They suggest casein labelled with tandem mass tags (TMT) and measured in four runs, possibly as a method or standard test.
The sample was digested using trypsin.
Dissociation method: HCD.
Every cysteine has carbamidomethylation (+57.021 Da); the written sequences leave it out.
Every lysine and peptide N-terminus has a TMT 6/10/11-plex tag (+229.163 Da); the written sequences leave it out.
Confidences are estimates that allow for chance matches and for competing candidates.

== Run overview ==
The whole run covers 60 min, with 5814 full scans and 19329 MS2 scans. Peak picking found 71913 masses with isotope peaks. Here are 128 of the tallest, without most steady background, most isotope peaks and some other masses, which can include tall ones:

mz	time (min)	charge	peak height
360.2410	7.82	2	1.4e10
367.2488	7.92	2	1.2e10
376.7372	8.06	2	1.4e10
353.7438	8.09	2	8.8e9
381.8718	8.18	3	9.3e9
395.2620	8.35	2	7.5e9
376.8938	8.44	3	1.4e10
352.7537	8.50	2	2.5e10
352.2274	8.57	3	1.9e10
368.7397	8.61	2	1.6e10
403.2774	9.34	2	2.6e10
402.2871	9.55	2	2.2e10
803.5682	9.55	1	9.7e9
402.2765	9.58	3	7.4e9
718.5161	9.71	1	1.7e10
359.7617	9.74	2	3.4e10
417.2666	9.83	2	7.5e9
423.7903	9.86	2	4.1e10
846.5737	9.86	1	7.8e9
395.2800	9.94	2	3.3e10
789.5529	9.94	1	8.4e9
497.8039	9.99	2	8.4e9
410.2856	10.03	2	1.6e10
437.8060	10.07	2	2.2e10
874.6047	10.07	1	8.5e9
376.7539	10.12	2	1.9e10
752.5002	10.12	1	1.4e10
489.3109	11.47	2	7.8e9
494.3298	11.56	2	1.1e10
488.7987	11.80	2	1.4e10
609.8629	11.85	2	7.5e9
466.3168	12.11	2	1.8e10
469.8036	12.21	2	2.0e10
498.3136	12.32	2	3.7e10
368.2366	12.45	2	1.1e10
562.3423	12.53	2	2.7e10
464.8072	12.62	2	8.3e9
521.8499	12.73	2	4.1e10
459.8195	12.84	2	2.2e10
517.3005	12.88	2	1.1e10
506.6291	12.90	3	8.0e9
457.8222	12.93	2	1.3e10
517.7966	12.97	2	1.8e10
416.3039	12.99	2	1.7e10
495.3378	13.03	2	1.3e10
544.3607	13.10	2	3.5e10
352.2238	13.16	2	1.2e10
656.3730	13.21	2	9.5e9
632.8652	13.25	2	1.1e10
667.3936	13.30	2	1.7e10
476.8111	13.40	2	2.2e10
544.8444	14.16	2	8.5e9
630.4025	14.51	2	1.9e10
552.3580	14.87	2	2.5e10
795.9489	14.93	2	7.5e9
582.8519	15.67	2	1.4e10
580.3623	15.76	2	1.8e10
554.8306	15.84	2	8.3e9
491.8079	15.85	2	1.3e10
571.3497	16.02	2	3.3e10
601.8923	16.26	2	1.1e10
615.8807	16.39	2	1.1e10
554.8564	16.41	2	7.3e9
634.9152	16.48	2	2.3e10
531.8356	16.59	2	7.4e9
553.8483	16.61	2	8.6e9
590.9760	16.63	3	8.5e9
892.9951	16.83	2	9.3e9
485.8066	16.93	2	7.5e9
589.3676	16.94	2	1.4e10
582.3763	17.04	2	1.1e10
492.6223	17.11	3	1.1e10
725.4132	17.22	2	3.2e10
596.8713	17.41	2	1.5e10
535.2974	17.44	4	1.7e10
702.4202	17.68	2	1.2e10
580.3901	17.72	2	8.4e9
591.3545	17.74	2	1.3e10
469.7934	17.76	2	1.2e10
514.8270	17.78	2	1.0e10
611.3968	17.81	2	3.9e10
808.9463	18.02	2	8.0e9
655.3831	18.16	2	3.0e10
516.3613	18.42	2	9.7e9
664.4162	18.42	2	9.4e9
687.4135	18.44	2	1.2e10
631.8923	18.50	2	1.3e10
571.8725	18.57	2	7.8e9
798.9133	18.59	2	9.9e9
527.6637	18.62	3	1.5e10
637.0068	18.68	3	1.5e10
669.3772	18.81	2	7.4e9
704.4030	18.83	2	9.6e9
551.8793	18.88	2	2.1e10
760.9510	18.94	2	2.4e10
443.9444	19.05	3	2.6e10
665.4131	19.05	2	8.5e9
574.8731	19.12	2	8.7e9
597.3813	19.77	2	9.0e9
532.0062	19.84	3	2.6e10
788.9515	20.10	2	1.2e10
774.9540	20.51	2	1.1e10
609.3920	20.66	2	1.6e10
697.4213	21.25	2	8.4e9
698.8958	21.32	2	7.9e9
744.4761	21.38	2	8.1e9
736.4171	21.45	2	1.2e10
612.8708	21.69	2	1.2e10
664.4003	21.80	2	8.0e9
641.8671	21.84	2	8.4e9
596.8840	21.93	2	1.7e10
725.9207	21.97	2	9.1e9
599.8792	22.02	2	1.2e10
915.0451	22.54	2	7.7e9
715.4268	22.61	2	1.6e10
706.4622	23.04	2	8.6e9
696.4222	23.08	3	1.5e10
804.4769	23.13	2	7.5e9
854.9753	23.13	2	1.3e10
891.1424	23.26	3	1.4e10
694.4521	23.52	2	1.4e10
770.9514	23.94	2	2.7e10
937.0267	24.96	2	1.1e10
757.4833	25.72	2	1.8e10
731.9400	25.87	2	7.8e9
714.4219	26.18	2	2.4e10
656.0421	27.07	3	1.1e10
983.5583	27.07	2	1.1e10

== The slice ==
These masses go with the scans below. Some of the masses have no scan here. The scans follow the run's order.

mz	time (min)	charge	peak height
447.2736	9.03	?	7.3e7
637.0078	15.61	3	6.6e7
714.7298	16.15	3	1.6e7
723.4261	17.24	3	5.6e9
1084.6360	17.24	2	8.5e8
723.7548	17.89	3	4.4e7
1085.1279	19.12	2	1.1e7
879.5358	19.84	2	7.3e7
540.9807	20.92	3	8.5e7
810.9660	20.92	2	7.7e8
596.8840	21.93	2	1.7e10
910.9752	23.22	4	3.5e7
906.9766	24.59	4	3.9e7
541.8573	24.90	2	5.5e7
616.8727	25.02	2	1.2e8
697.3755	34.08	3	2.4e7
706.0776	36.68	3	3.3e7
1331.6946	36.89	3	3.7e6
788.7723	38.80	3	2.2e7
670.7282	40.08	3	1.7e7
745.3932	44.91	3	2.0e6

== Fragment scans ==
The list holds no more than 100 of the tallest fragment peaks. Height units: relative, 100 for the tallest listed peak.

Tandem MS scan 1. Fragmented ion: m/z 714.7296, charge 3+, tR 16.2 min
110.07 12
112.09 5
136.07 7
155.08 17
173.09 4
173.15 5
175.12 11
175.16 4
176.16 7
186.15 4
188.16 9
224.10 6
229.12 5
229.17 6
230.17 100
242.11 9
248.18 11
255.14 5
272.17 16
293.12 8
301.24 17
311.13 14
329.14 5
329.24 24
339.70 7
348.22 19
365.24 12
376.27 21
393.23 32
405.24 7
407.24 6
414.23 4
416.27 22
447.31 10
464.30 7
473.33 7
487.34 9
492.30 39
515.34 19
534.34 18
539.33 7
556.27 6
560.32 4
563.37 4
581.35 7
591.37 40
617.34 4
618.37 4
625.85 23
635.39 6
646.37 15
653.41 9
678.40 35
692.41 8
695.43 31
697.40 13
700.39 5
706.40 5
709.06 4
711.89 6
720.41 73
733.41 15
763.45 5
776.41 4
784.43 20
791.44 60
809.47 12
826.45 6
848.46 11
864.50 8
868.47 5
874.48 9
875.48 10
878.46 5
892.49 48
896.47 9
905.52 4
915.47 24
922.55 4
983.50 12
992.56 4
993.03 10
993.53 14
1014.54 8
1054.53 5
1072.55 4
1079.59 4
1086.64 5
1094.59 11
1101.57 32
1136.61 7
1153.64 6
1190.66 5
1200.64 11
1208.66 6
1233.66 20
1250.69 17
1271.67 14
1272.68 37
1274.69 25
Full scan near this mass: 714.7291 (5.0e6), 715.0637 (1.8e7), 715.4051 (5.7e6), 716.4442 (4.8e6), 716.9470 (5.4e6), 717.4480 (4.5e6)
Assigned peaks:
* 175.12 = y1 +R
* 272.17 = y2 +P
* 695.43 = y6
* 348.22 = y6(2+)
* 809.47 = y7 +N
* 405.24 = y7(2+)
* 922.55 = y8 +L
* 1153.64 = y11 +GSS
* 1250.69 = y12 +P
* 625.85 = y12(2+)
* 711.89 = y14(2+) +AT
* 776.41 = y15(2+) +E
* 875.48 = y17(2+) +VV
* 393.23 = b1 +Y
* 492.30 = b2 +V
* 591.37 = b3 +V
* 720.41 = b4 +E
* 791.44 = b5 +A
* 892.49 = b6 +T
* 255.14 = y2-17
* 581.35 = y5-17
* 678.40 = y6-17
* 339.70 = y6-17(2+)
* 905.52 = y8-17
* 992.56 = y9-17
* 1079.59 = y10-17
* 1136.61 = y11-17
* 1233.66 = y12-17
* 617.34 = y12-17(2+)
* 874.48 = b6-18
* 365.24 = a1
* 464.30 = a2
* 563.37 = a3
* 692.41 = a4
* 763.45 = a5
* 864.50 = a6
* 709.06 = p-17(3+)
* 155.08 = PG internal
* 173.09 = AT internal
* 224.10 = PGS-18 internal
* 229.12 = VE internal
* 242.11 = PGS internal
* 329.14 = PGSS internal
* 556.27 = PGSSLN internal
* 112.09 = immonium R-17
* 136.07 = immonium Y
* 230.17 = intact tag
Peptide call: YVVEATPGSSLNPGLRPR (0.99)

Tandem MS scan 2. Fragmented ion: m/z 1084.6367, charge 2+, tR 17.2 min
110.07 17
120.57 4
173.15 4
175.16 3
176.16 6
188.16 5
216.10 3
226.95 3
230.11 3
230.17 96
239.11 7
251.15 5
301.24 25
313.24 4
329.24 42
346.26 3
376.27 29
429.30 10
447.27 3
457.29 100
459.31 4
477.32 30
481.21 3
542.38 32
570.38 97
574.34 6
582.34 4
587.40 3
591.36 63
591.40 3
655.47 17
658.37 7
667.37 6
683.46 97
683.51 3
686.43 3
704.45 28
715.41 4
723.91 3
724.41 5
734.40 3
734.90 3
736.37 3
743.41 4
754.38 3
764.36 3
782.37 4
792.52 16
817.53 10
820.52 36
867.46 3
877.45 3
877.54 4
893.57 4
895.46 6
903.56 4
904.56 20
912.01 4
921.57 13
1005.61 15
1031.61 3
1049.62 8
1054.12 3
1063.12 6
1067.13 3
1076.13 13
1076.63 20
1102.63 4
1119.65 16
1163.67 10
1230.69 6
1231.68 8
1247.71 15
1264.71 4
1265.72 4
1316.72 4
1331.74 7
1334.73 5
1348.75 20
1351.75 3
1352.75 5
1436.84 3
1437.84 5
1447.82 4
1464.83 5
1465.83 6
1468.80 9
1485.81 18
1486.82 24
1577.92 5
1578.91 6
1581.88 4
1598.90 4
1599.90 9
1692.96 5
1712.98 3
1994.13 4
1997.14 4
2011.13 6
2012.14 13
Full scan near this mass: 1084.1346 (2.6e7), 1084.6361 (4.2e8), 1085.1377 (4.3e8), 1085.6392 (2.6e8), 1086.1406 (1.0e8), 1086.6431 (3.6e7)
Assigned peaks:
* 376.27 = y1 +K
* 477.32 = y2 +T
* 591.36 = y3 +N
* 704.45 = y4 +I
* 817.53 = y5 +L
* 904.56 = y6 +S
* 1005.61 = y7 +T
* 1119.65 = y8 +N
* 1247.71 = y9 +Q
* 1348.75 = y10 +T
* 1485.81 = y11 +H
* 743.41 = y11(2+)
* 1598.90 = y12 +L
* 329.24 = b1 +V
* 457.29 = b2 +Q
* 570.38 = b3 +L
* 683.46 = b4 +L
* 820.52 = b5 +H
* 921.57 = b6 +T
* 1049.62 = b7 +Q
* 1163.67 = b8 +N
* 582.34 = b8(2+)
* 1264.71 = b9 +T
* 1351.75 = b10 +S
* 1464.83 = b11 +L
* 1577.92 = b12 +I
* 459.31 = y2-18
* 574.34 = y3-17
* 686.43 = y4-18
* 1102.63 = y8-17
* 1230.69 = y9-17
* 1331.74 = y10-17
* 1468.80 = y11-17
* 734.40 = y11-18(2+)
* 734.90 = y11-17(2+)
* 1581.88 = y12-17
* 912.01 = y14-17(2+)
* 903.56 = b6-18
* 1031.61 = b7-18
* 667.37 = b10-18(2+)
* 723.91 = b11-18(2+)
* 301.24 = a1
* 429.30 = a2
* 542.38 = a3
* 655.47 = a4
* 792.52 = a5
* 893.57 = a6
* 1436.84 = a11
* 1076.13 = p-17(2+)
* 216.10 = NT internal
* 230.11 = TQ internal
* 239.11 = HT internal
* 251.15 = LH internal
* 481.21 = HTQN internal
* 110.07 = immonium H
* 230.17 = intact tag
* 1076.63 = p-17(2+) M+1
* 1231.68 = y9-17 M+1
* 1265.72 = b9 M+1
* 1352.75 = b10 M+1
* 1437.84 = a11 M+1
* 1465.83 = b11 M+1
* 1486.82 = y11 M+1
* 1578.91 = b12 M+1
Peptide call: VQLLHTQNTSLINTK (0.99)

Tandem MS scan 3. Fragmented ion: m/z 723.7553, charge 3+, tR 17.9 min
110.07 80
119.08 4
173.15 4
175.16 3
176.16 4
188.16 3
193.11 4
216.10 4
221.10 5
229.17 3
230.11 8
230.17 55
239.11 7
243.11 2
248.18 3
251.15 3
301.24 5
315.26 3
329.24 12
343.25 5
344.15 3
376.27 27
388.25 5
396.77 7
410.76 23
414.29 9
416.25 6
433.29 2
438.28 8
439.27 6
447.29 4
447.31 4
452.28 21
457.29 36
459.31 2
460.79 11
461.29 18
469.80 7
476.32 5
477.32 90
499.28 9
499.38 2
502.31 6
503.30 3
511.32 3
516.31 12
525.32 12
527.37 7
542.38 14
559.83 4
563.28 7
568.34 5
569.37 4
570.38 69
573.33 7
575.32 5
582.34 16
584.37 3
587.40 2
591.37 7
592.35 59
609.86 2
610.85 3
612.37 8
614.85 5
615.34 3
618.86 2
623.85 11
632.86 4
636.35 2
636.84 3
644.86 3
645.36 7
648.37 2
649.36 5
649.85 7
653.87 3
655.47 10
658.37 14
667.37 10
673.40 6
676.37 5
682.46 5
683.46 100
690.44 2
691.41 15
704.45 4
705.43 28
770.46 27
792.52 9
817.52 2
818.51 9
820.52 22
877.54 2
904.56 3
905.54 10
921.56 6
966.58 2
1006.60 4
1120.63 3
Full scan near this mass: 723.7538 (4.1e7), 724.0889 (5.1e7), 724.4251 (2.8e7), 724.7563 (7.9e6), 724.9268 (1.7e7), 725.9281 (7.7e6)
Compared with scan 2, this peptide measures about 0.99 Da heavier. The peaks in common include scan 2's b2, b3, b4, b5, b6, b8(2+), y1 and y2. Moved by the same mass: scan 2's y3 to 592.35, y4 to 705.43, y5 to 818.51, y6 to 905.54, y7 to 1006.60.
Assigned peaks:
* 376.27 = y1 +K
* 477.32 = y2 +T
* 592.35 = y3 +N(deam)
* 705.43 = y4 +I
* 818.51 = y5 +L
* 905.54 = y6 +S
* 1006.60 = y7 +T
* 1120.63 = y8 +N
* 329.24 = b1 +V
* 457.29 = b2 +Q
* 570.38 = b3 +L
* 683.46 = b4 +L
* 820.52 = b5 +H
* 410.76 = b5(2+)
* 921.56 = b6 +T
* 461.29 = b6(2+)
* 525.32 = b7(2+) +Q
* 582.34 = b8(2+) +N
* 632.86 = b9(2+) +T
* 676.37 = b10(2+) +S
* 459.31 = y2-18
* 575.32 = y3-17
* 452.28 = b6-18(2+)
* 516.31 = b7-18(2+)
* 573.33 = b8-18(2+)
* 623.85 = b9-18(2+)
* 667.37 = b10-18(2+)
* 301.24 = a1
* 542.38 = a3
* 655.47 = a4
* 792.52 = a5
* 216.10 = NT internal
* 221.10 = HT-18 internal
* 230.11 = TQ internal
* 239.11 = HT internal
* 243.11 = QN internal
* 251.15 = LH internal
* 344.15 = TQN internal
* 110.07 = immonium H
* 230.17 = intact tag
Peptide call: VQLLHTQNTSLIN(deam)TK (0.99)

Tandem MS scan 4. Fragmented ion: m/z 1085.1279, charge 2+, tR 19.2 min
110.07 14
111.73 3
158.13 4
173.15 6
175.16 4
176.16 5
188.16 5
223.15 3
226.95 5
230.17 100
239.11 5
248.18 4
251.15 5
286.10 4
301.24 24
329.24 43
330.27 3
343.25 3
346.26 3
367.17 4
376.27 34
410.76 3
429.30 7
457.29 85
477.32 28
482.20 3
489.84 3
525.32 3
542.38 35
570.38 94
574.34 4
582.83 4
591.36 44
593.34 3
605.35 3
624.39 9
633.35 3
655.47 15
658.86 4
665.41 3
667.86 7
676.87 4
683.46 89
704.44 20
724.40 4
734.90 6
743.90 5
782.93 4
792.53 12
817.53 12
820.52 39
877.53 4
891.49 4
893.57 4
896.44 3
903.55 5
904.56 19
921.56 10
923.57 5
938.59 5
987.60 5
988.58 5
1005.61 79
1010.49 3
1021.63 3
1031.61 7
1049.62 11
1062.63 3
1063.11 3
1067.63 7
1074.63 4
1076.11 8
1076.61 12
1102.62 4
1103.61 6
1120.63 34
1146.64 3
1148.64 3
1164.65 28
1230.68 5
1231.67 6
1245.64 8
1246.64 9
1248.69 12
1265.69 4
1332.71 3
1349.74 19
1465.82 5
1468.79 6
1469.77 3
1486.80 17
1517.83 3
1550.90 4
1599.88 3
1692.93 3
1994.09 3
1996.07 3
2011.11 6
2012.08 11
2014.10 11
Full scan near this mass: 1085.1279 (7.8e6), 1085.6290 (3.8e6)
The same neutral mass as scan 3, in a different charge state. A modification may sit on another residue here, which would move the fragments between the two sites. Recurring here: that scan's b3, b4, b5, b6, b7(2+), y1, y2 and y8.
Assigned peaks:
* 376.27 = y1 +K
* 477.32 = y2 +T
* 591.36 = y3 +N
* 704.44 = y4 +I
* 817.53 = y5 +L
* 904.56 = y6 +S
* 1005.61 = y7 +T
* 1120.63 = y8 +N(deam)
* 1248.69 = y9 +Q
* 1349.74 = y10 +T
* 1486.80 = y11 +H
* 743.90 = y11(2+)
* 1599.88 = y12 +L
* 329.24 = b1 +V
* 457.29 = b2 +Q
* 570.38 = b3 +L
* 683.46 = b4 +L
* 820.52 = b5 +H
* 921.56 = b6 +T
* 1049.62 = b7 +Q
* 525.32 = b7(2+)
* 1164.65 = b8 +N(deam)
* 582.83 = b8(2+)
* 1265.69 = b9 +T
* 633.35 = b9(2+)
* 676.87 = b10(2+) +S
* 1465.82 = b11 +L
* 1692.93 = b13 +IN
* 574.34 = y3-17
* 987.60 = y7-18
* 988.58 = y7-17
* 1102.62 = y8-18
* 1103.61 = y8-17
* 1230.68 = y9-18
* 1231.67 = y9-17
* 1332.71 = y10-17
* 1468.79 = y11-18
* 1469.77 = y11-17
* 734.90 = y11-18(2+)
* 903.55 = b6-18
* 1031.61 = b7-18
* 1146.64 = b8-18
* 667.86 = b10-18(2+)
* 724.40 = b11-18(2+)
* 301.24 = a1
* 429.30 = a2
* 542.38 = a3
* 655.47 = a4
* 792.53 = a5
* 893.57 = a6
* 1021.63 = a7
* 1076.11 = p-18(2+)
* 1076.61 = p-17(2+)
* 223.15 = LH-28 internal
* 239.11 = HT internal
* 251.15 = LH internal
* 367.17 = HTQ internal
* 482.20 = HTQN(deam) internal
* 110.07 = immonium H
* 230.17 = intact tag
Peptide call: VQLLHTQN(deam)TSLINTK (0.99)

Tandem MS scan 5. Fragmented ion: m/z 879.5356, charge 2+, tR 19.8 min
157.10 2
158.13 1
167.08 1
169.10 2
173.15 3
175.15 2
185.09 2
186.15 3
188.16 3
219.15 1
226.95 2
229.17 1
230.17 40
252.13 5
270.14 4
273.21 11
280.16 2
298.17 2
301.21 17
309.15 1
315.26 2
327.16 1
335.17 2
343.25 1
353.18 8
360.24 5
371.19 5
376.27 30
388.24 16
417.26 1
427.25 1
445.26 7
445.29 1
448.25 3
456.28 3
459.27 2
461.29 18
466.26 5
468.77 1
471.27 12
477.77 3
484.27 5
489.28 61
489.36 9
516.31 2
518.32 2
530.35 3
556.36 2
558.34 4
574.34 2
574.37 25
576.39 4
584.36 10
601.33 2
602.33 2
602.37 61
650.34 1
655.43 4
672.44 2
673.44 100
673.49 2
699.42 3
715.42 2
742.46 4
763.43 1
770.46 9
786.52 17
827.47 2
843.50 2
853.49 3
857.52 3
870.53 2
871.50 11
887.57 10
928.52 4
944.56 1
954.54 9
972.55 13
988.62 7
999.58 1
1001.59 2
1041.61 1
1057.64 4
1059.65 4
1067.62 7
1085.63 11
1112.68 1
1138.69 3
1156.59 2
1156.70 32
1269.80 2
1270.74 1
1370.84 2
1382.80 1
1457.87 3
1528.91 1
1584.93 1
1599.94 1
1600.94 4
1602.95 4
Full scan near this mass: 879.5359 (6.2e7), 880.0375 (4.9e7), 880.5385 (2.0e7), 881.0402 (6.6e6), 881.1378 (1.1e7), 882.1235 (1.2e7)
Assigned peaks:
* 376.27 = y1 +K
* 489.36 = y2 +I
* 576.39 = y3 +S
* 673.44 = y4 +P
* 786.52 = y5 +L
* 887.57 = y6 +T
* 988.62 = y7 +T
* 1059.65 = y8 +A
* 1156.70 = y9 +P
* 1370.84 = y11 +TL
* 1457.87 = y12 +S
* 301.21 = b1 +A
* 388.24 = b2 +S
* 489.28 = b3 +T
* 602.37 = b4 +L
* 699.42 = b5 +P
* 770.46 = b6 +A
* 871.50 = b7 +T
* 972.55 = b8 +T
* 1085.63 = b9 +L
* 1382.80 = b12 +PSI
* 655.43 = y4-18
* 1138.69 = y9-18
* 471.27 = b3-18
* 584.36 = b4-18
* 853.49 = b7-18
* 954.54 = b8-18
* 1067.62 = b9-18
* 273.21 = a1
* 360.24 = a2
* 461.29 = a3
* 574.37 = a4
* 742.46 = a6
* 843.50 = a7
* 944.56 = a8
* 1057.64 = a9
* 870.53 = p-18(2+)
* 157.10 = PS-28 internal
* 167.08 = PS-18 internal
* 169.10 = PA internal
* 185.09 = PS internal
* 252.13 = PAT-18 internal
* 270.14 = PAT internal
* 280.16 = LPS-18 internal
* 298.17 = LPS internal
* 371.19 = PATT internal
* 484.27 = PATTL internal
* 230.17 = intact tag
Peptide call: ASTLPATTLPSIK (0.65); ASTLPATTLPSLK (0.30)

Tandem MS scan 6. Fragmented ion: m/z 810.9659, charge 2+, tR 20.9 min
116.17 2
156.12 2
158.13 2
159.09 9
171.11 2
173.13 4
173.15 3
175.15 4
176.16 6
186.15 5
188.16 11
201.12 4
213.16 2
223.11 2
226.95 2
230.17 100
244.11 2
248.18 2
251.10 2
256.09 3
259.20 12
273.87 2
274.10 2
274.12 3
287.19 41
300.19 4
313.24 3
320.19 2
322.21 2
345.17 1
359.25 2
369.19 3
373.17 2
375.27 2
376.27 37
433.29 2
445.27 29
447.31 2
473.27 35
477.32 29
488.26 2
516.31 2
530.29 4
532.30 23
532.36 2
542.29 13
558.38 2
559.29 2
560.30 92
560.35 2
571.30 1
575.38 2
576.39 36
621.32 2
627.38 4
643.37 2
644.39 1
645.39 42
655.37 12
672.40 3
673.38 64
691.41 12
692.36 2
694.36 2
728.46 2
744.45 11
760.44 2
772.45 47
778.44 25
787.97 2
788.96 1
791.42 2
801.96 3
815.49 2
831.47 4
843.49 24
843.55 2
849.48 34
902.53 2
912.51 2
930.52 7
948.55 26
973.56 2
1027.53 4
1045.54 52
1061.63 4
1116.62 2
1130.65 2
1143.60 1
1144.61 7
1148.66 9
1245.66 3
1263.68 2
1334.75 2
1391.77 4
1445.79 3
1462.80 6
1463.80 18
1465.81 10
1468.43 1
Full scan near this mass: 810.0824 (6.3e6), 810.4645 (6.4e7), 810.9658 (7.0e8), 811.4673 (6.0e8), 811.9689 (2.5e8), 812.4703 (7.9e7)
Assigned peaks:
* 376.27 = y1 +K
* 477.32 = y2 +T
* 576.39 = y3 +V
* 691.41 = y4 +D
* 778.44 = y5 +S
* 849.48 = y6 +A
* 948.55 = y7 +V
* 1061.63 = y8 +I
* 1148.66 = y9 +S
* 1334.75 = y10 +W
* 287.19 = b1 +G
* 473.27 = b2 +W
* 560.30 = b3 +S
* 673.38 = b4 +I
* 772.45 = b5 +V
* 843.49 = b6 +A
* 930.52 = b7 +S
* 1045.54 = b8 +D
* 1144.61 = b9 +V
* 1245.66 = b10 +T
* 359.25 = y1-17
* 558.38 = y3-18
* 760.44 = y5-18
* 831.47 = y6-18
* 1130.65 = y9-18
* 542.29 = b3-18
* 655.37 = b4-18
* 912.51 = b7-18
* 1027.53 = b8-18
* 259.20 = a1
* 445.27 = a2
* 532.30 = a3
* 645.39 = a4
* 744.45 = a5
* 815.49 = a6
* 902.53 = a7
* 1116.62 = a9
* 801.96 = p-18(2+)
* 171.11 = VA internal
* 173.13 = SI-28 internal
* 201.12 = SI internal
* 213.16 = IV internal
* 256.09 = ASD-18 internal
* 274.10 = ASD internal
* 274.12 = WS internal
* 300.19 = SIV internal
* 373.17 = VASD internal
* 159.09 = immonium W
* 230.17 = intact tag
Peptide call: GWSIVASDVTK (0.99)

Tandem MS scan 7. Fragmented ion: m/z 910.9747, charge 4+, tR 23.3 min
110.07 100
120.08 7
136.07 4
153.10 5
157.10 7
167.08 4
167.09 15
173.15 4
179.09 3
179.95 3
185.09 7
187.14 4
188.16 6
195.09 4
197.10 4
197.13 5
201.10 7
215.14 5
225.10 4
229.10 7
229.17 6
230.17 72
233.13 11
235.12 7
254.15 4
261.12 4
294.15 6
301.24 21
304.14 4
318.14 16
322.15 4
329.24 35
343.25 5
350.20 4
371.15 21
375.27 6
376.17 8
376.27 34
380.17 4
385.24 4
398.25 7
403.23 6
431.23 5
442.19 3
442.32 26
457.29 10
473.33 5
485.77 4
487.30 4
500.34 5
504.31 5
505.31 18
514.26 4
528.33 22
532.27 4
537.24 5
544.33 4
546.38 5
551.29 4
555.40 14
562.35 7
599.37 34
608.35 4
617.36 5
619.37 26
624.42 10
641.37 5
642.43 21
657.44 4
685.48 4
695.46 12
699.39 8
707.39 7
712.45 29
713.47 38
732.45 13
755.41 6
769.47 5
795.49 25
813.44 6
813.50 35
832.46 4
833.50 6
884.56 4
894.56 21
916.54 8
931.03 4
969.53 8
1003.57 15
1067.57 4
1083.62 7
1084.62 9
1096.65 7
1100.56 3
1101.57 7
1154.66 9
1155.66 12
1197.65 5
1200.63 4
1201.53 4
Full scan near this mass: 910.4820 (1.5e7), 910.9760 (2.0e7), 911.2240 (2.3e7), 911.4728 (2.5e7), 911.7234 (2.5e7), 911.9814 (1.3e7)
Assigned peaks:
* 376.27 = y1 +K
* 562.35 = y2 +W
* 619.37 = y3 +G
* 732.45 = y4 +L
* 833.50 = y5 +T
* 1067.57 = y7 +SM(ox)
* 329.24 = b1 +V
* 457.29 = b2 +Q
* 528.33 = b3 +A
* 599.37 = b4 +A
* 712.45 = b5 +L
* 813.50 = b6 +T
* 1096.65 = b9 +VPS
* 617.36 = b10(2+) +H
* 832.46 = b14(2+)
* 916.54 = y6-64
* 1003.57 = y7-64
* 1197.65 = y9-64
* 795.49 = b6-18
* 894.56 = b7-18
* 608.35 = b10-18(2+)
* 301.24 = a1
* 500.34 = a3
* 157.10 = PS-28 internal
* 167.08 = PS-18 internal
* 167.09 = GH-28 internal
* 185.09 = PS internal
* 187.14 = LT-28 internal
* 195.09 = GH internal
* 197.10 = SH-28 internal
* 197.13 = VP internal
* 215.14 = LT internal
* 225.10 = SH internal
* 233.13 = PY-28 internal
* 235.12 = HP internal
* 261.12 = PY internal
* 304.14 = PSH-18 internal
* 318.14 = PYG internal
* 322.15 = PSH internal
* 385.24 = ALTV internal
* 431.23 = PYGI internal
* 532.27 = PYGIT internal
* 110.07 = immonium H
* 136.07 = immonium Y
* 230.17 = intact tag
Peptide call: VQAALTVPSHPYGITLLNCDGHSM(ox)TLGWK (0.99)

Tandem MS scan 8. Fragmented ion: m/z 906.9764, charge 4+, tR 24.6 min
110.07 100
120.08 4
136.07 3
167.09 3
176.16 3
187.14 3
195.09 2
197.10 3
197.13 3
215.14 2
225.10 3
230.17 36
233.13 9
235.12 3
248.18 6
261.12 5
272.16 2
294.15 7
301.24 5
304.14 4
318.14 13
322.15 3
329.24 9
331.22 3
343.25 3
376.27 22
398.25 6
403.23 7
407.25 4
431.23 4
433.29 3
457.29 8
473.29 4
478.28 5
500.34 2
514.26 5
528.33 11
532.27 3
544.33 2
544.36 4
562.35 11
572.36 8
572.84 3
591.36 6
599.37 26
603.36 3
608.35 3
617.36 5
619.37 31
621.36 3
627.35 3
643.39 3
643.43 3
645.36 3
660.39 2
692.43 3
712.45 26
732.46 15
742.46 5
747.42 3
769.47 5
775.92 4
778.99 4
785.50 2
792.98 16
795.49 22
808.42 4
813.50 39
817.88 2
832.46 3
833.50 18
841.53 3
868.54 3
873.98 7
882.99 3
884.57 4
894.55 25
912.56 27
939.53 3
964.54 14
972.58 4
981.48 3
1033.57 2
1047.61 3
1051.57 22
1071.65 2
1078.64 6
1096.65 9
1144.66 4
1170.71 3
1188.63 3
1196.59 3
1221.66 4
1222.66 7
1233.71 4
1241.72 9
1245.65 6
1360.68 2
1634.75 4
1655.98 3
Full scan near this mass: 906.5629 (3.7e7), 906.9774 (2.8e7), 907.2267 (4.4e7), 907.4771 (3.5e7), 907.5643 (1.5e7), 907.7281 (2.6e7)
Compared with scan 7, this peptide measures about 15.99 Da lighter. Recurring here: that scan's b9, b10(2+), b14(2+), y1, y2, y3, y4 and y5. Shifted by that mass: that scan's y7 to 1051.57.
Assigned peaks:
* 376.27 = y1 +K
* 562.35 = y2 +W
* 619.37 = y3 +G
* 732.46 = y4 +L
* 833.50 = y5 +T
* 964.54 = y6 +M
* 1051.57 = y7 +S
* 1188.63 = y8 +H
* 1245.65 = y9 +G
* 1360.68 = y10 +D
* 1634.75 = y12 +NC
* 817.88 = y12(2+)
* 981.48 = y15(2+) +TLL
* 1196.59 = y19(2+)
* 329.24 = b1 +V
* 457.29 = b2 +Q
* 528.33 = b3 +A
* 599.37 = b4 +A
* 712.45 = b5 +L
* 813.50 = b6 +T
* 912.56 = b7 +V
* 1096.65 = b9 +PS
* 1233.71 = b10 +H
* 617.36 = b10(2+)
* 747.42 = b12(2+) +PY
* 775.92 = b13(2+) +G
* 832.46 = b14(2+) +I
* 882.99 = b15(2+) +T
* 939.53 = b16(2+) +L
* 1033.57 = y7-18
* 795.49 = b6-18
* 894.55 = b7-18
* 1078.64 = b9-18
* 608.35 = b10-18(2+)
* 873.98 = b15-18(2+)
* 301.24 = a1
* 500.34 = a3
* 785.50 = a6
* 884.57 = a7
* 167.09 = GH-28 internal
* 187.14 = LT-28 internal
* 195.09 = GH internal
* 197.10 = SH-28 internal
* 197.13 = VP internal
* 215.14 = LT internal
* 225.10 = SH internal
* 233.13 = PY-28 internal
* 235.12 = HP internal
* 261.12 = PY internal
* 272.16 = GIT internal
* 304.14 = PSH-18 internal
* 318.14 = PYG internal
* 322.15 = PSH internal
* 431.23 = PYGI internal
* 532.27 = PYGIT internal
* 645.36 = PYGITL internal
* 110.07 = immonium H
* 136.07 = immonium Y
* 230.17 = intact tag
Peptide call: VQAALTVPSHPYGITLLNCDGHSMTLGWK (0.99)
Probably mixed in: LGGSVVVSLEGKPL (2+), giving b4 544.33, b5 643.39, y4 643.43, b6 742.46, b7 841.53, y7 972.58, y8 1071.65

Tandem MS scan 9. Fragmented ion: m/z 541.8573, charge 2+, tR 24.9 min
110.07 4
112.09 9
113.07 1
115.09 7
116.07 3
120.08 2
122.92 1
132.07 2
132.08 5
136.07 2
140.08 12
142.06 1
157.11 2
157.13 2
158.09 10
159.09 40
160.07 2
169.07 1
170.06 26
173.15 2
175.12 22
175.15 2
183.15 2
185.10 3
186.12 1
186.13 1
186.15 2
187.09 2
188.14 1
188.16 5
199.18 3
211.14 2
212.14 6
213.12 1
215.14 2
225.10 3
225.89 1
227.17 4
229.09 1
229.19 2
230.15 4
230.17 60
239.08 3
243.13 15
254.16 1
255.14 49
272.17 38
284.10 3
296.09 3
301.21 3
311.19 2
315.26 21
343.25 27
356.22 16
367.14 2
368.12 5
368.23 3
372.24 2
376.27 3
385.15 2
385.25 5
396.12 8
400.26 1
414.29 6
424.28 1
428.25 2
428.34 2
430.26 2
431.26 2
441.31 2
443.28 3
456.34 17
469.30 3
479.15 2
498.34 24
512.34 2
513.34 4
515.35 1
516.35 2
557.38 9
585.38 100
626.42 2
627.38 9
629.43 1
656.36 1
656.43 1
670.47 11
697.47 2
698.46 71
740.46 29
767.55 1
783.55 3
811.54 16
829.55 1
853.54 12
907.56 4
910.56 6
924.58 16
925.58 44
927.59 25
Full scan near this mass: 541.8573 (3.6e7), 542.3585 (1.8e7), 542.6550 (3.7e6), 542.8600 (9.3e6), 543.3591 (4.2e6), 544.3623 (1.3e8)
Assigned peaks:
* 175.12 = y1 +R
* 272.17 = y2 +P
* 385.25 = y3 +I
* 498.34 = y4 +L
* 627.38 = y5 +E
* 740.46 = y6 +L
* 343.25 = b1 +I
* 456.34 = b2 +L
* 585.38 = b3 +E
* 698.46 = b4 +L
* 811.54 = b5 +I
* 157.11 = y1-18
* 158.09 = y1-17
* 254.16 = y2-18
* 255.14 = y2-17
* 368.23 = y3-17
* 315.26 = a1
* 428.34 = a2
* 557.38 = a3
* 670.47 = a4
* 783.55 = a5
* 183.15 = IP-28 internal
* 199.18 = LI-28 internal
* 211.14 = IP internal
* 215.14 = LE-28 internal
* 227.17 = LI internal
* 243.13 = LE internal
* 356.22 = LEL internal
* 469.30 = LELI internal
* 112.09 = immonium R-17
* 230.17 = intact tag
Peptide call: ILELIPR (0.85); LLELLPR (0.05); ILELLPR (0.05)

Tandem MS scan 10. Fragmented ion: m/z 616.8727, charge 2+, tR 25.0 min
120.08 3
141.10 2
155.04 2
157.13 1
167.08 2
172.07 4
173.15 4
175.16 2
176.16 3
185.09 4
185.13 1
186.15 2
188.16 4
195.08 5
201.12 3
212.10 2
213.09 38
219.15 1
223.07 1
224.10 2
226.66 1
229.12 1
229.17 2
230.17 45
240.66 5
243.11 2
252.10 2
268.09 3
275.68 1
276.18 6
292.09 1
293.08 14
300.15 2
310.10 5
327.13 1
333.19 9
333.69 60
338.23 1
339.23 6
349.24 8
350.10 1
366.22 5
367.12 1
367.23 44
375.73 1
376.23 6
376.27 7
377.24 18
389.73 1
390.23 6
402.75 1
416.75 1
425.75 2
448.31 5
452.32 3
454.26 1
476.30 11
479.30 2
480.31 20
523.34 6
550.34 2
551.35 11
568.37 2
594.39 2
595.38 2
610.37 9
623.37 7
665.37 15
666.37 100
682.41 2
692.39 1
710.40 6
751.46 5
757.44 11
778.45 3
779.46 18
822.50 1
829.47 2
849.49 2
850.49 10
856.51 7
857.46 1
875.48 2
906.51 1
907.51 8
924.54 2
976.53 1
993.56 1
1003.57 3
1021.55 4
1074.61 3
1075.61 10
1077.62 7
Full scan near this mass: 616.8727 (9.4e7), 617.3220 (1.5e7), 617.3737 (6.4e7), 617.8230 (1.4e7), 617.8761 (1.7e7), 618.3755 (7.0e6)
Assigned peaks: none made
Peptide call: unknown

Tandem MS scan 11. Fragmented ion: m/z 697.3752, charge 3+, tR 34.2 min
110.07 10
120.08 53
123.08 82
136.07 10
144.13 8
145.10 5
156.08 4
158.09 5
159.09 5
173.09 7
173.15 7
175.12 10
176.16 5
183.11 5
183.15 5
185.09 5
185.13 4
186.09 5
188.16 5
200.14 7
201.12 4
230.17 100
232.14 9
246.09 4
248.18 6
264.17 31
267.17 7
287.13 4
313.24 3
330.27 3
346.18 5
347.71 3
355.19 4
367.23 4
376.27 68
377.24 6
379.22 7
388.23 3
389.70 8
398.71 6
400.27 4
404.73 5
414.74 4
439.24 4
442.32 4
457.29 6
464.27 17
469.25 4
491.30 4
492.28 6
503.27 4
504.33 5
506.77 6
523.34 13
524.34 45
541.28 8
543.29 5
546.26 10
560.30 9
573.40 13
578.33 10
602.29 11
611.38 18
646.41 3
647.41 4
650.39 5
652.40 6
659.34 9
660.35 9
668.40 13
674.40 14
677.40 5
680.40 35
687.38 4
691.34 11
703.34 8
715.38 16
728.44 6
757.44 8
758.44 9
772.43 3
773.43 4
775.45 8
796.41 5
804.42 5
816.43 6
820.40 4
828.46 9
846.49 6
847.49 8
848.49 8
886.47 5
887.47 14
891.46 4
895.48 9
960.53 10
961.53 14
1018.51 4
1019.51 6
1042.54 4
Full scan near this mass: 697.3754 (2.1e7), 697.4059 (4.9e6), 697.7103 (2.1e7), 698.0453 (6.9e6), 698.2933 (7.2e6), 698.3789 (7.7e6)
Assigned peaks:
* 175.12 = y1 +R
* 232.14 = y2 +G
* 346.18 = y3 +N
* 546.26 = y5 +AE
* 659.34 = y6 +L
* 772.43 = y7 +L
* 886.47 = y8 +N
* 377.24 = b1 +F
* 464.27 = b2 +S
* 674.40 = b4 +PL
* 775.45 = b5 +T
* 846.49 = b6 +A
* 960.53 = b7 +N
* 158.09 = y1-17
* 757.44 = b5-18
* 646.41 = a4
* 120.08 = immonium F
* 230.17 = intact tag
Peptide call: FSPLTANLMNLLAENGR (0.99)

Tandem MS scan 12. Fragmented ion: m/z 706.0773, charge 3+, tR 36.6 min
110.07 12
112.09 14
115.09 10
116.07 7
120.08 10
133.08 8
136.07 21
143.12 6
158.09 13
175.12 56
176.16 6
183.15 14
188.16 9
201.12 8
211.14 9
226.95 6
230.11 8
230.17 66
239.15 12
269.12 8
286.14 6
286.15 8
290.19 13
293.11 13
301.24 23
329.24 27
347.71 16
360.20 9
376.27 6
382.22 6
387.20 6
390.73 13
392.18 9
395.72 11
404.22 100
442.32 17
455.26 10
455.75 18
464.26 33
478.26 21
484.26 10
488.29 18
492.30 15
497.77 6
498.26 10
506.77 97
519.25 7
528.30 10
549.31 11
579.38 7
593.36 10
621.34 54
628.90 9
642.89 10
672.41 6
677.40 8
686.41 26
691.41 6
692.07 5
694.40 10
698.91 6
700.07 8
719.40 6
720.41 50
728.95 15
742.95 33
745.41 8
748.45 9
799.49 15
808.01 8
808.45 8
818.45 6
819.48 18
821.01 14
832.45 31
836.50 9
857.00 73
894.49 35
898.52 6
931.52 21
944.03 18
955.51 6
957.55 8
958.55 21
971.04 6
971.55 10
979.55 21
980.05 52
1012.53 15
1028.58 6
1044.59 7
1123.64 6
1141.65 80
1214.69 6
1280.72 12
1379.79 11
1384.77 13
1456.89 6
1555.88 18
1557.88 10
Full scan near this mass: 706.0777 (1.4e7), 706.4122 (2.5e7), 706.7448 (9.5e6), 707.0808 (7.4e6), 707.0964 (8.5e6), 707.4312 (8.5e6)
Assigned peaks:
* 175.12 = y1 +R
* 404.22 = y3 +TQ
* 519.25 = y4 +D
* 745.41 = y6 +LL
* 832.45 = y7 +S
* 931.52 = y8 +V
* 1044.59 = y9 +L
* 1141.65 = y10 +P
* 698.91 = y12(2+) +VR
* 748.45 = y13(2+) +V
* 894.49 = y15(2+) +YE
* 329.24 = b1 +V
* 492.30 = b2 +Y
* 621.34 = b3 +E
* 720.41 = b4 +V
* 819.48 = b5 +V
* 488.29 = b6(2+) +R
* 593.36 = b8(2+) +PL
* 642.89 = b9(2+) +V
* 686.41 = b10(2+) +S
* 742.95 = b11(2+) +L
* 799.49 = b12(2+) +L
* 857.00 = b13(2+) +D
* 971.55 = b15(2+) +TQ
* 158.09 = y1-17
* 286.15 = y2-17
* 387.20 = y3-17
* 1123.64 = y10-18
* 1280.72 = y11-17
* 1379.79 = y12-17
* 958.55 = b6-17
* 528.30 = b7-17(2+)
* 677.40 = b10-18(2+)
* 898.52 = b14-18(2+)
* 301.24 = a1
* 700.07 = p-18(3+)
* 183.15 = PL-28 internal
* 201.12 = SL internal
* 211.14 = PL internal
* 230.11 = TQ internal
* 293.11 = YE internal
* 392.18 = YEV internal
* 112.09 = immonium R-17
* 136.07 = immonium Y
* 230.17 = intact tag
Peptide call: VYEVVRPLVSLLDTQR (0.99)

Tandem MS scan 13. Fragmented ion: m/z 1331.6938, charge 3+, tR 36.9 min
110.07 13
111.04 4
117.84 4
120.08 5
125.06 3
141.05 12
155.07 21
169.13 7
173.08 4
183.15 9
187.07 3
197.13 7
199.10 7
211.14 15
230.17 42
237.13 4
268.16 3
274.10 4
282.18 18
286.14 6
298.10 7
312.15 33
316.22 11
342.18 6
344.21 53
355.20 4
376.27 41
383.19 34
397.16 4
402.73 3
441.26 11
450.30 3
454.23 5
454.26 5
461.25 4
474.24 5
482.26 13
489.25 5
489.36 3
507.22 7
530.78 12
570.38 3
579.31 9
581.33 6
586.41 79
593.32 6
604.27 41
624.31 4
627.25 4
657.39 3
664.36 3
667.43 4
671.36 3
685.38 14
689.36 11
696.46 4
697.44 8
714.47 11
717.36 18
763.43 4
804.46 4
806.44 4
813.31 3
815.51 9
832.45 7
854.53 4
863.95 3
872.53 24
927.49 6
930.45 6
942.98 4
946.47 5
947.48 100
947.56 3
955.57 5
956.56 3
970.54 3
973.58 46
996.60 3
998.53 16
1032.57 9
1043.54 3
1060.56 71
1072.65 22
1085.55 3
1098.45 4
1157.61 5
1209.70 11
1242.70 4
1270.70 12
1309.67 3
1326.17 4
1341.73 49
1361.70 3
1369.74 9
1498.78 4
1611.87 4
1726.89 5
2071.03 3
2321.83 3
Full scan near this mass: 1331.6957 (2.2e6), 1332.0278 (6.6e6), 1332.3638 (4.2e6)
Assigned peaks:
* 376.27 = y1 +K
* 489.36 = y2 +I
* 586.41 = y3 +P
* 714.47 = y4 +Q
* 815.51 = y5 +T
* 872.53 = y6 +G
* 973.58 = y7 +T
* 1072.65 = y8 +V
* 1209.70 = y9 +H
* 1369.74 = y10 +C
* 1498.78 = y11 +E
* 1611.87 = y12 +L
* 806.44 = y12(2+)
* 1726.89 = y13 +D
* 863.95 = y13(2+)
* 942.98 = y15(2+) +SA
* 2071.03 = y17 +GE
* 1085.55 = y18(2+) +V
* 1326.17 = y23(2+)
* 1361.70 = y24(2+) +A
* 344.21 = b1 +N
* 441.26 = b2 +P
* 685.38 = b4 +PF
* 832.45 = b5 +F
* 947.48 = b6 +D
* 1060.56 = b7 +I
* 1157.61 = b8 +P
* 1270.70 = b9 +L
* 1341.73 = b10 +A
* 696.46 = y4-18
* 697.44 = y4-17
* 854.53 = y6-18
* 955.57 = y7-18
* 956.56 = y7-17
* 930.45 = b6-17
* 1043.54 = b7-17
* 316.22 = a1
* 657.39 = a4
* 804.46 = a5
* 1032.57 = a7
* 1242.70 = a9
* 169.13 = PV-28 internal
* 183.15 = IP-28 internal
* 187.07 = DA internal
* 197.13 = PV internal
* 211.14 = IP internal
* 237.13 = HV internal
* 268.16 = APV internal
* 274.10 = GES internal
* 282.18 = PLA internal
* 286.14 = VDA internal
* 298.10 = CH internal
* 312.15 = PVD internal
* 342.18 = PPF internal
* 383.19 = APVD internal
* 397.16 = CHV internal
* 482.26 = PVDAV internal
* 489.25 = PPFF internal
* 507.22 = PFFD internal
* 581.33 = PVDAVV internal
* 593.32 = PLAPVD internal
* 604.27 = PPFFD internal
* 717.36 = PPFFDI internal
* 110.07 = immonium H
* 120.08 = immonium F
* 230.17 = intact tag
Peptide call: NPPFFDIPLAPVDAVVGESADLECHVTGTQPIK isolated at M+1 (0.99)

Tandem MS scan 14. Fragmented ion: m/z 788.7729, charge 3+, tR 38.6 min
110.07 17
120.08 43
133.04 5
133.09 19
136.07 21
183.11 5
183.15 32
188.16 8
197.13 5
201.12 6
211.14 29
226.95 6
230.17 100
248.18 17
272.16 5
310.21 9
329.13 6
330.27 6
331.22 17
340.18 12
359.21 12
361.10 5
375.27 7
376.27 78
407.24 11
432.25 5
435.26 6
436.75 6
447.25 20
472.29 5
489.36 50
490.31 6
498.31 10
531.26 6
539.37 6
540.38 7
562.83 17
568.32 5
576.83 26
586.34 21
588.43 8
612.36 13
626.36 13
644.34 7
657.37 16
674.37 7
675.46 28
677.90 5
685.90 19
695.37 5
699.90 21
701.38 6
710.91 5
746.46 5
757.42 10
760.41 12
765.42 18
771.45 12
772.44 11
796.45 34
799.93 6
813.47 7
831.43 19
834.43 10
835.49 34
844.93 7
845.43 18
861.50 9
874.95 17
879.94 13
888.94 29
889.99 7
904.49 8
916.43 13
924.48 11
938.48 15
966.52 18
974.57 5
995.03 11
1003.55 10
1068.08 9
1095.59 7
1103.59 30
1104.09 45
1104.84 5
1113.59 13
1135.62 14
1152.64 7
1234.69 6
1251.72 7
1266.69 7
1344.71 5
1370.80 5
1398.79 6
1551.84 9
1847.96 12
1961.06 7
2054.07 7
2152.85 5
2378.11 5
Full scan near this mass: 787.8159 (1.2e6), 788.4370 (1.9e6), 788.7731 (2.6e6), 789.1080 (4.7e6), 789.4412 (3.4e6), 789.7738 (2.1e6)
Assigned peaks:
* 376.27 = y1 +K
* 489.36 = y2 +L
* 588.43 = y3 +V
* 675.46 = y4 +S
* 835.49 = y5 +C
* 966.52 = y6 +M
* 1113.59 = y7 +F
* 1551.84 = y11
* 889.99 = y13(2+) +AR
* 1003.55 = y15(2+) +LN
* 359.21 = b1 +E
* 472.29 = b2 +L
* 586.34 = b3 +N
* 657.37 = b4 +A
* 813.47 = b5 +R
* 407.24 = b5(2+)
* 1152.64 = b8 +PLE
* 576.83 = b8(2+)
* 1251.72 = b9 +V
* 626.36 = b9(2+)
* 1398.79 = b10 +F
* 699.90 = b10(2+)
* 765.42 = b11(2+) +M
* 845.43 = b12(2+) +C
* 888.94 = b13(2+) +S
* 938.48 = b14(2+) +V
* 995.03 = b15(2+) +L
* 1095.59 = y7-18
* 796.45 = b5-17
* 447.25 = b6-17(2+)
* 1135.62 = b8-17
* 1234.69 = b9-17
* 879.94 = b13-18(2+)
* 331.22 = a1
* 1370.80 = a10
* 183.15 = PL-28 internal
* 211.14 = PL internal
* 340.18 = PLE internal
* 120.08 = immonium F
* 133.04 = immonium C(cam)
* 230.17 = intact tag
Peptide call: ELNARPLEVFMCSVLK (0.99)

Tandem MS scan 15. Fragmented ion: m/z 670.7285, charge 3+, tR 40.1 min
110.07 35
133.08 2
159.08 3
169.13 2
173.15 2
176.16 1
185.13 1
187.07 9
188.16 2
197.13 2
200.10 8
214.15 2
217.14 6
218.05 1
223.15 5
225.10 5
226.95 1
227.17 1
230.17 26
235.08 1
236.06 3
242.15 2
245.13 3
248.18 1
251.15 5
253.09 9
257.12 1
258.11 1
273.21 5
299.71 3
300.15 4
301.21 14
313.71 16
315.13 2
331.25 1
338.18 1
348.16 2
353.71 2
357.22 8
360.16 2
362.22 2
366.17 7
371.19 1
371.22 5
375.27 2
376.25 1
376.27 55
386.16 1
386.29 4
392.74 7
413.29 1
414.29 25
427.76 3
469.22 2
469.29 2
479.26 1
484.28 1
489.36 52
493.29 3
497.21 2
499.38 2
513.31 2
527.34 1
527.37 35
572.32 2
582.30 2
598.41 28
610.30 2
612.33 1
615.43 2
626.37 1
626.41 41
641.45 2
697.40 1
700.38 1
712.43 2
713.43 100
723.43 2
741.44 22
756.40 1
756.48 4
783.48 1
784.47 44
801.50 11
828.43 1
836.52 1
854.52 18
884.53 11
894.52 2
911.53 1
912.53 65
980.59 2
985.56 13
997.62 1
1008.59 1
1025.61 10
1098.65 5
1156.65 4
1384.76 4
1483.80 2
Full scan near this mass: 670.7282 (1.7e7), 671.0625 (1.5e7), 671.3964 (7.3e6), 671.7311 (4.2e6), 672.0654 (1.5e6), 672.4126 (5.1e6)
Assigned peaks:
* 376.27 = y1 +K
* 489.36 = y2 +L
* 626.41 = y3 +H
* 313.71 = y3(2+)
* 741.44 = y4 +D
* 371.22 = y4(2+)
* 854.52 = y5 +L
* 427.76 = y5(2+)
* 985.56 = y6 +M
* 493.29 = y6(2+)
* 1098.65 = y7 +I
* 1483.80 = y11
* 301.21 = b1 +A
* 414.29 = b2 +L
* 527.37 = b3 +L
* 598.41 = b4 +A
* 713.43 = b5 +D
* 784.47 = b6 +A
* 912.53 = b7 +Q
* 1025.61 = b8 +I
* 1156.65 = b9 +M
* 1384.76 = b11 +LD
* 723.43 = y4-18
* 362.22 = y4-18(2+)
* 836.52 = y5-18
* 484.28 = y6-18(2+)
* 894.52 = b7-18
* 1008.59 = b8-17
* 273.21 = a1
* 386.29 = a2
* 499.38 = a3
* 756.48 = a6
* 884.53 = a7
* 997.62 = a8
* 159.08 = AD-28 internal
* 185.13 = LA internal
* 187.07 = AD internal
* 200.10 = AQ internal
* 214.15 = QI-28 internal
* 217.14 = IM-28 internal
* 223.15 = HL-28 internal
* 225.10 = DH-28 internal
* 227.17 = LL internal
* 242.15 = QI internal
* 245.13 = IM internal
* 251.15 = HL internal
* 253.09 = DH internal
* 258.11 = ADA internal
* 300.15 = LAD internal
* 315.13 = DAQ internal
* 360.16 = MLD internal
* 366.17 = LDH internal
* 371.19 = LADA internal
* 386.16 = ADAQ internal
* 479.26 = LDHL internal
* 497.21 = MLDH internal
* 110.07 = immonium H
* 230.17 = intact tag
Peptide call: ALLADAQIMLDHLK (0.65); ALLADAQLMLDHLK (0.30)

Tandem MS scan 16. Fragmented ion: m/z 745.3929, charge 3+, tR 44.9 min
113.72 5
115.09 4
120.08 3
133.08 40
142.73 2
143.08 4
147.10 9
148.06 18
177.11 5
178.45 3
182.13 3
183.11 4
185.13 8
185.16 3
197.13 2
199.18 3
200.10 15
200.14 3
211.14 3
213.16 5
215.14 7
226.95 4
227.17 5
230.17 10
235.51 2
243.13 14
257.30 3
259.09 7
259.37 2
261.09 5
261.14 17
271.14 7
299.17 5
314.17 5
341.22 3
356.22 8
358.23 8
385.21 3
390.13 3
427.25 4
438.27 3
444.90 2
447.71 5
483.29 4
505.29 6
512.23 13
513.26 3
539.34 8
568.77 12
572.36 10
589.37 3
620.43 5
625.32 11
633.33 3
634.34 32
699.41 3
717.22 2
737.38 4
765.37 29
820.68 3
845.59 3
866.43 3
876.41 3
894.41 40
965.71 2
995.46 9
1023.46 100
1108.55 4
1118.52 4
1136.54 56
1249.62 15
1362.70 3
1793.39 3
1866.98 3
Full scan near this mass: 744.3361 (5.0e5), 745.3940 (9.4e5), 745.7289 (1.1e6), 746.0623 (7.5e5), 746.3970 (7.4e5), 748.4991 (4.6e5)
Assigned peaks:
* 148.06 = y1 +E
* 261.14 = y2 +L
* 358.23 = b1 +Q
* 505.29 = b2 +F
* 634.34 = b3 +E
* 765.37 = b4 +M
* 894.41 = b5 +E
* 1023.46 = b6 +E
* 1136.54 = b7 +L
* 1249.62 = b8 +I
* 1362.70 = b9 +L
* 243.13 = y2-18
* 876.41 = b5-18
* 1118.52 = b7-18
* 737.38 = a4
* 866.43 = a5
* 995.46 = a6
* 1108.55 = a7
* 115.09 = AA-28 internal
* 143.08 = AA internal
* 185.13 = LA internal
* 185.16 = VL-28 internal
* 199.18 = LI-28 internal
* 200.10 = AQ internal
* 213.16 = VL internal
* 227.17 = LI internal
* 259.09 = EE internal
* 261.09 = EM internal
* 271.14 = AAQ internal
* 299.17 = AQV internal
* 314.17 = ELA internal
* 341.22 = QVL internal
* 356.22 = ELI internal
* 385.21 = ELAA internal
* 390.13 = EME internal
* 427.25 = LELA internal
* 120.08 = immonium F
* 230.17 = intact tag
Peptide call: QFEMEELILELAAQVLE (0.99)

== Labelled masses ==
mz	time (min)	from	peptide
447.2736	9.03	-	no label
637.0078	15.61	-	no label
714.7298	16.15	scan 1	YVVEATPGSSLNPGLRPR
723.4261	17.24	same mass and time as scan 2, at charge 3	VQLLHTQNTSLINTK
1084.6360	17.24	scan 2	VQLLHTQNTSLINTK
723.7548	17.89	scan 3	VQLLHTQNTSLIN(deam)TK
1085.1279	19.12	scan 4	VQLLHTQN(deam)TSLINTK
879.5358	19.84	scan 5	ASTLPATTLPSIK (I or L uncertain)
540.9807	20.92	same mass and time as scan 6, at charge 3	GWSIVASDVTK
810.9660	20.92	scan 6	GWSIVASDVTK
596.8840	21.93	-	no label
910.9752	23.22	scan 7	VQAALTVPSHPYGITLLNCDGHSM(ox)TLGWK
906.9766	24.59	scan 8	VQAALTVPSHPYGITLLNCDGHSMTLGWK
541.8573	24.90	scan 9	ILELIPR
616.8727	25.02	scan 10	no label
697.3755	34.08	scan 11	FSPLTANLMNLLAENGR
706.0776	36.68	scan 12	VYEVVRPLVSLLDTQR
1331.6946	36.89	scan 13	NPPFFDIPLAPVDAVVGESADLECHVTGTQPIK isolated at M+1
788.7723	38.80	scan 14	ELNARPLEVFMCSVLK
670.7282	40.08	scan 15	ALLADAQIMLDHLK (I or L uncertain)
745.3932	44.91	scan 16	QFEMEELILELAAQVLE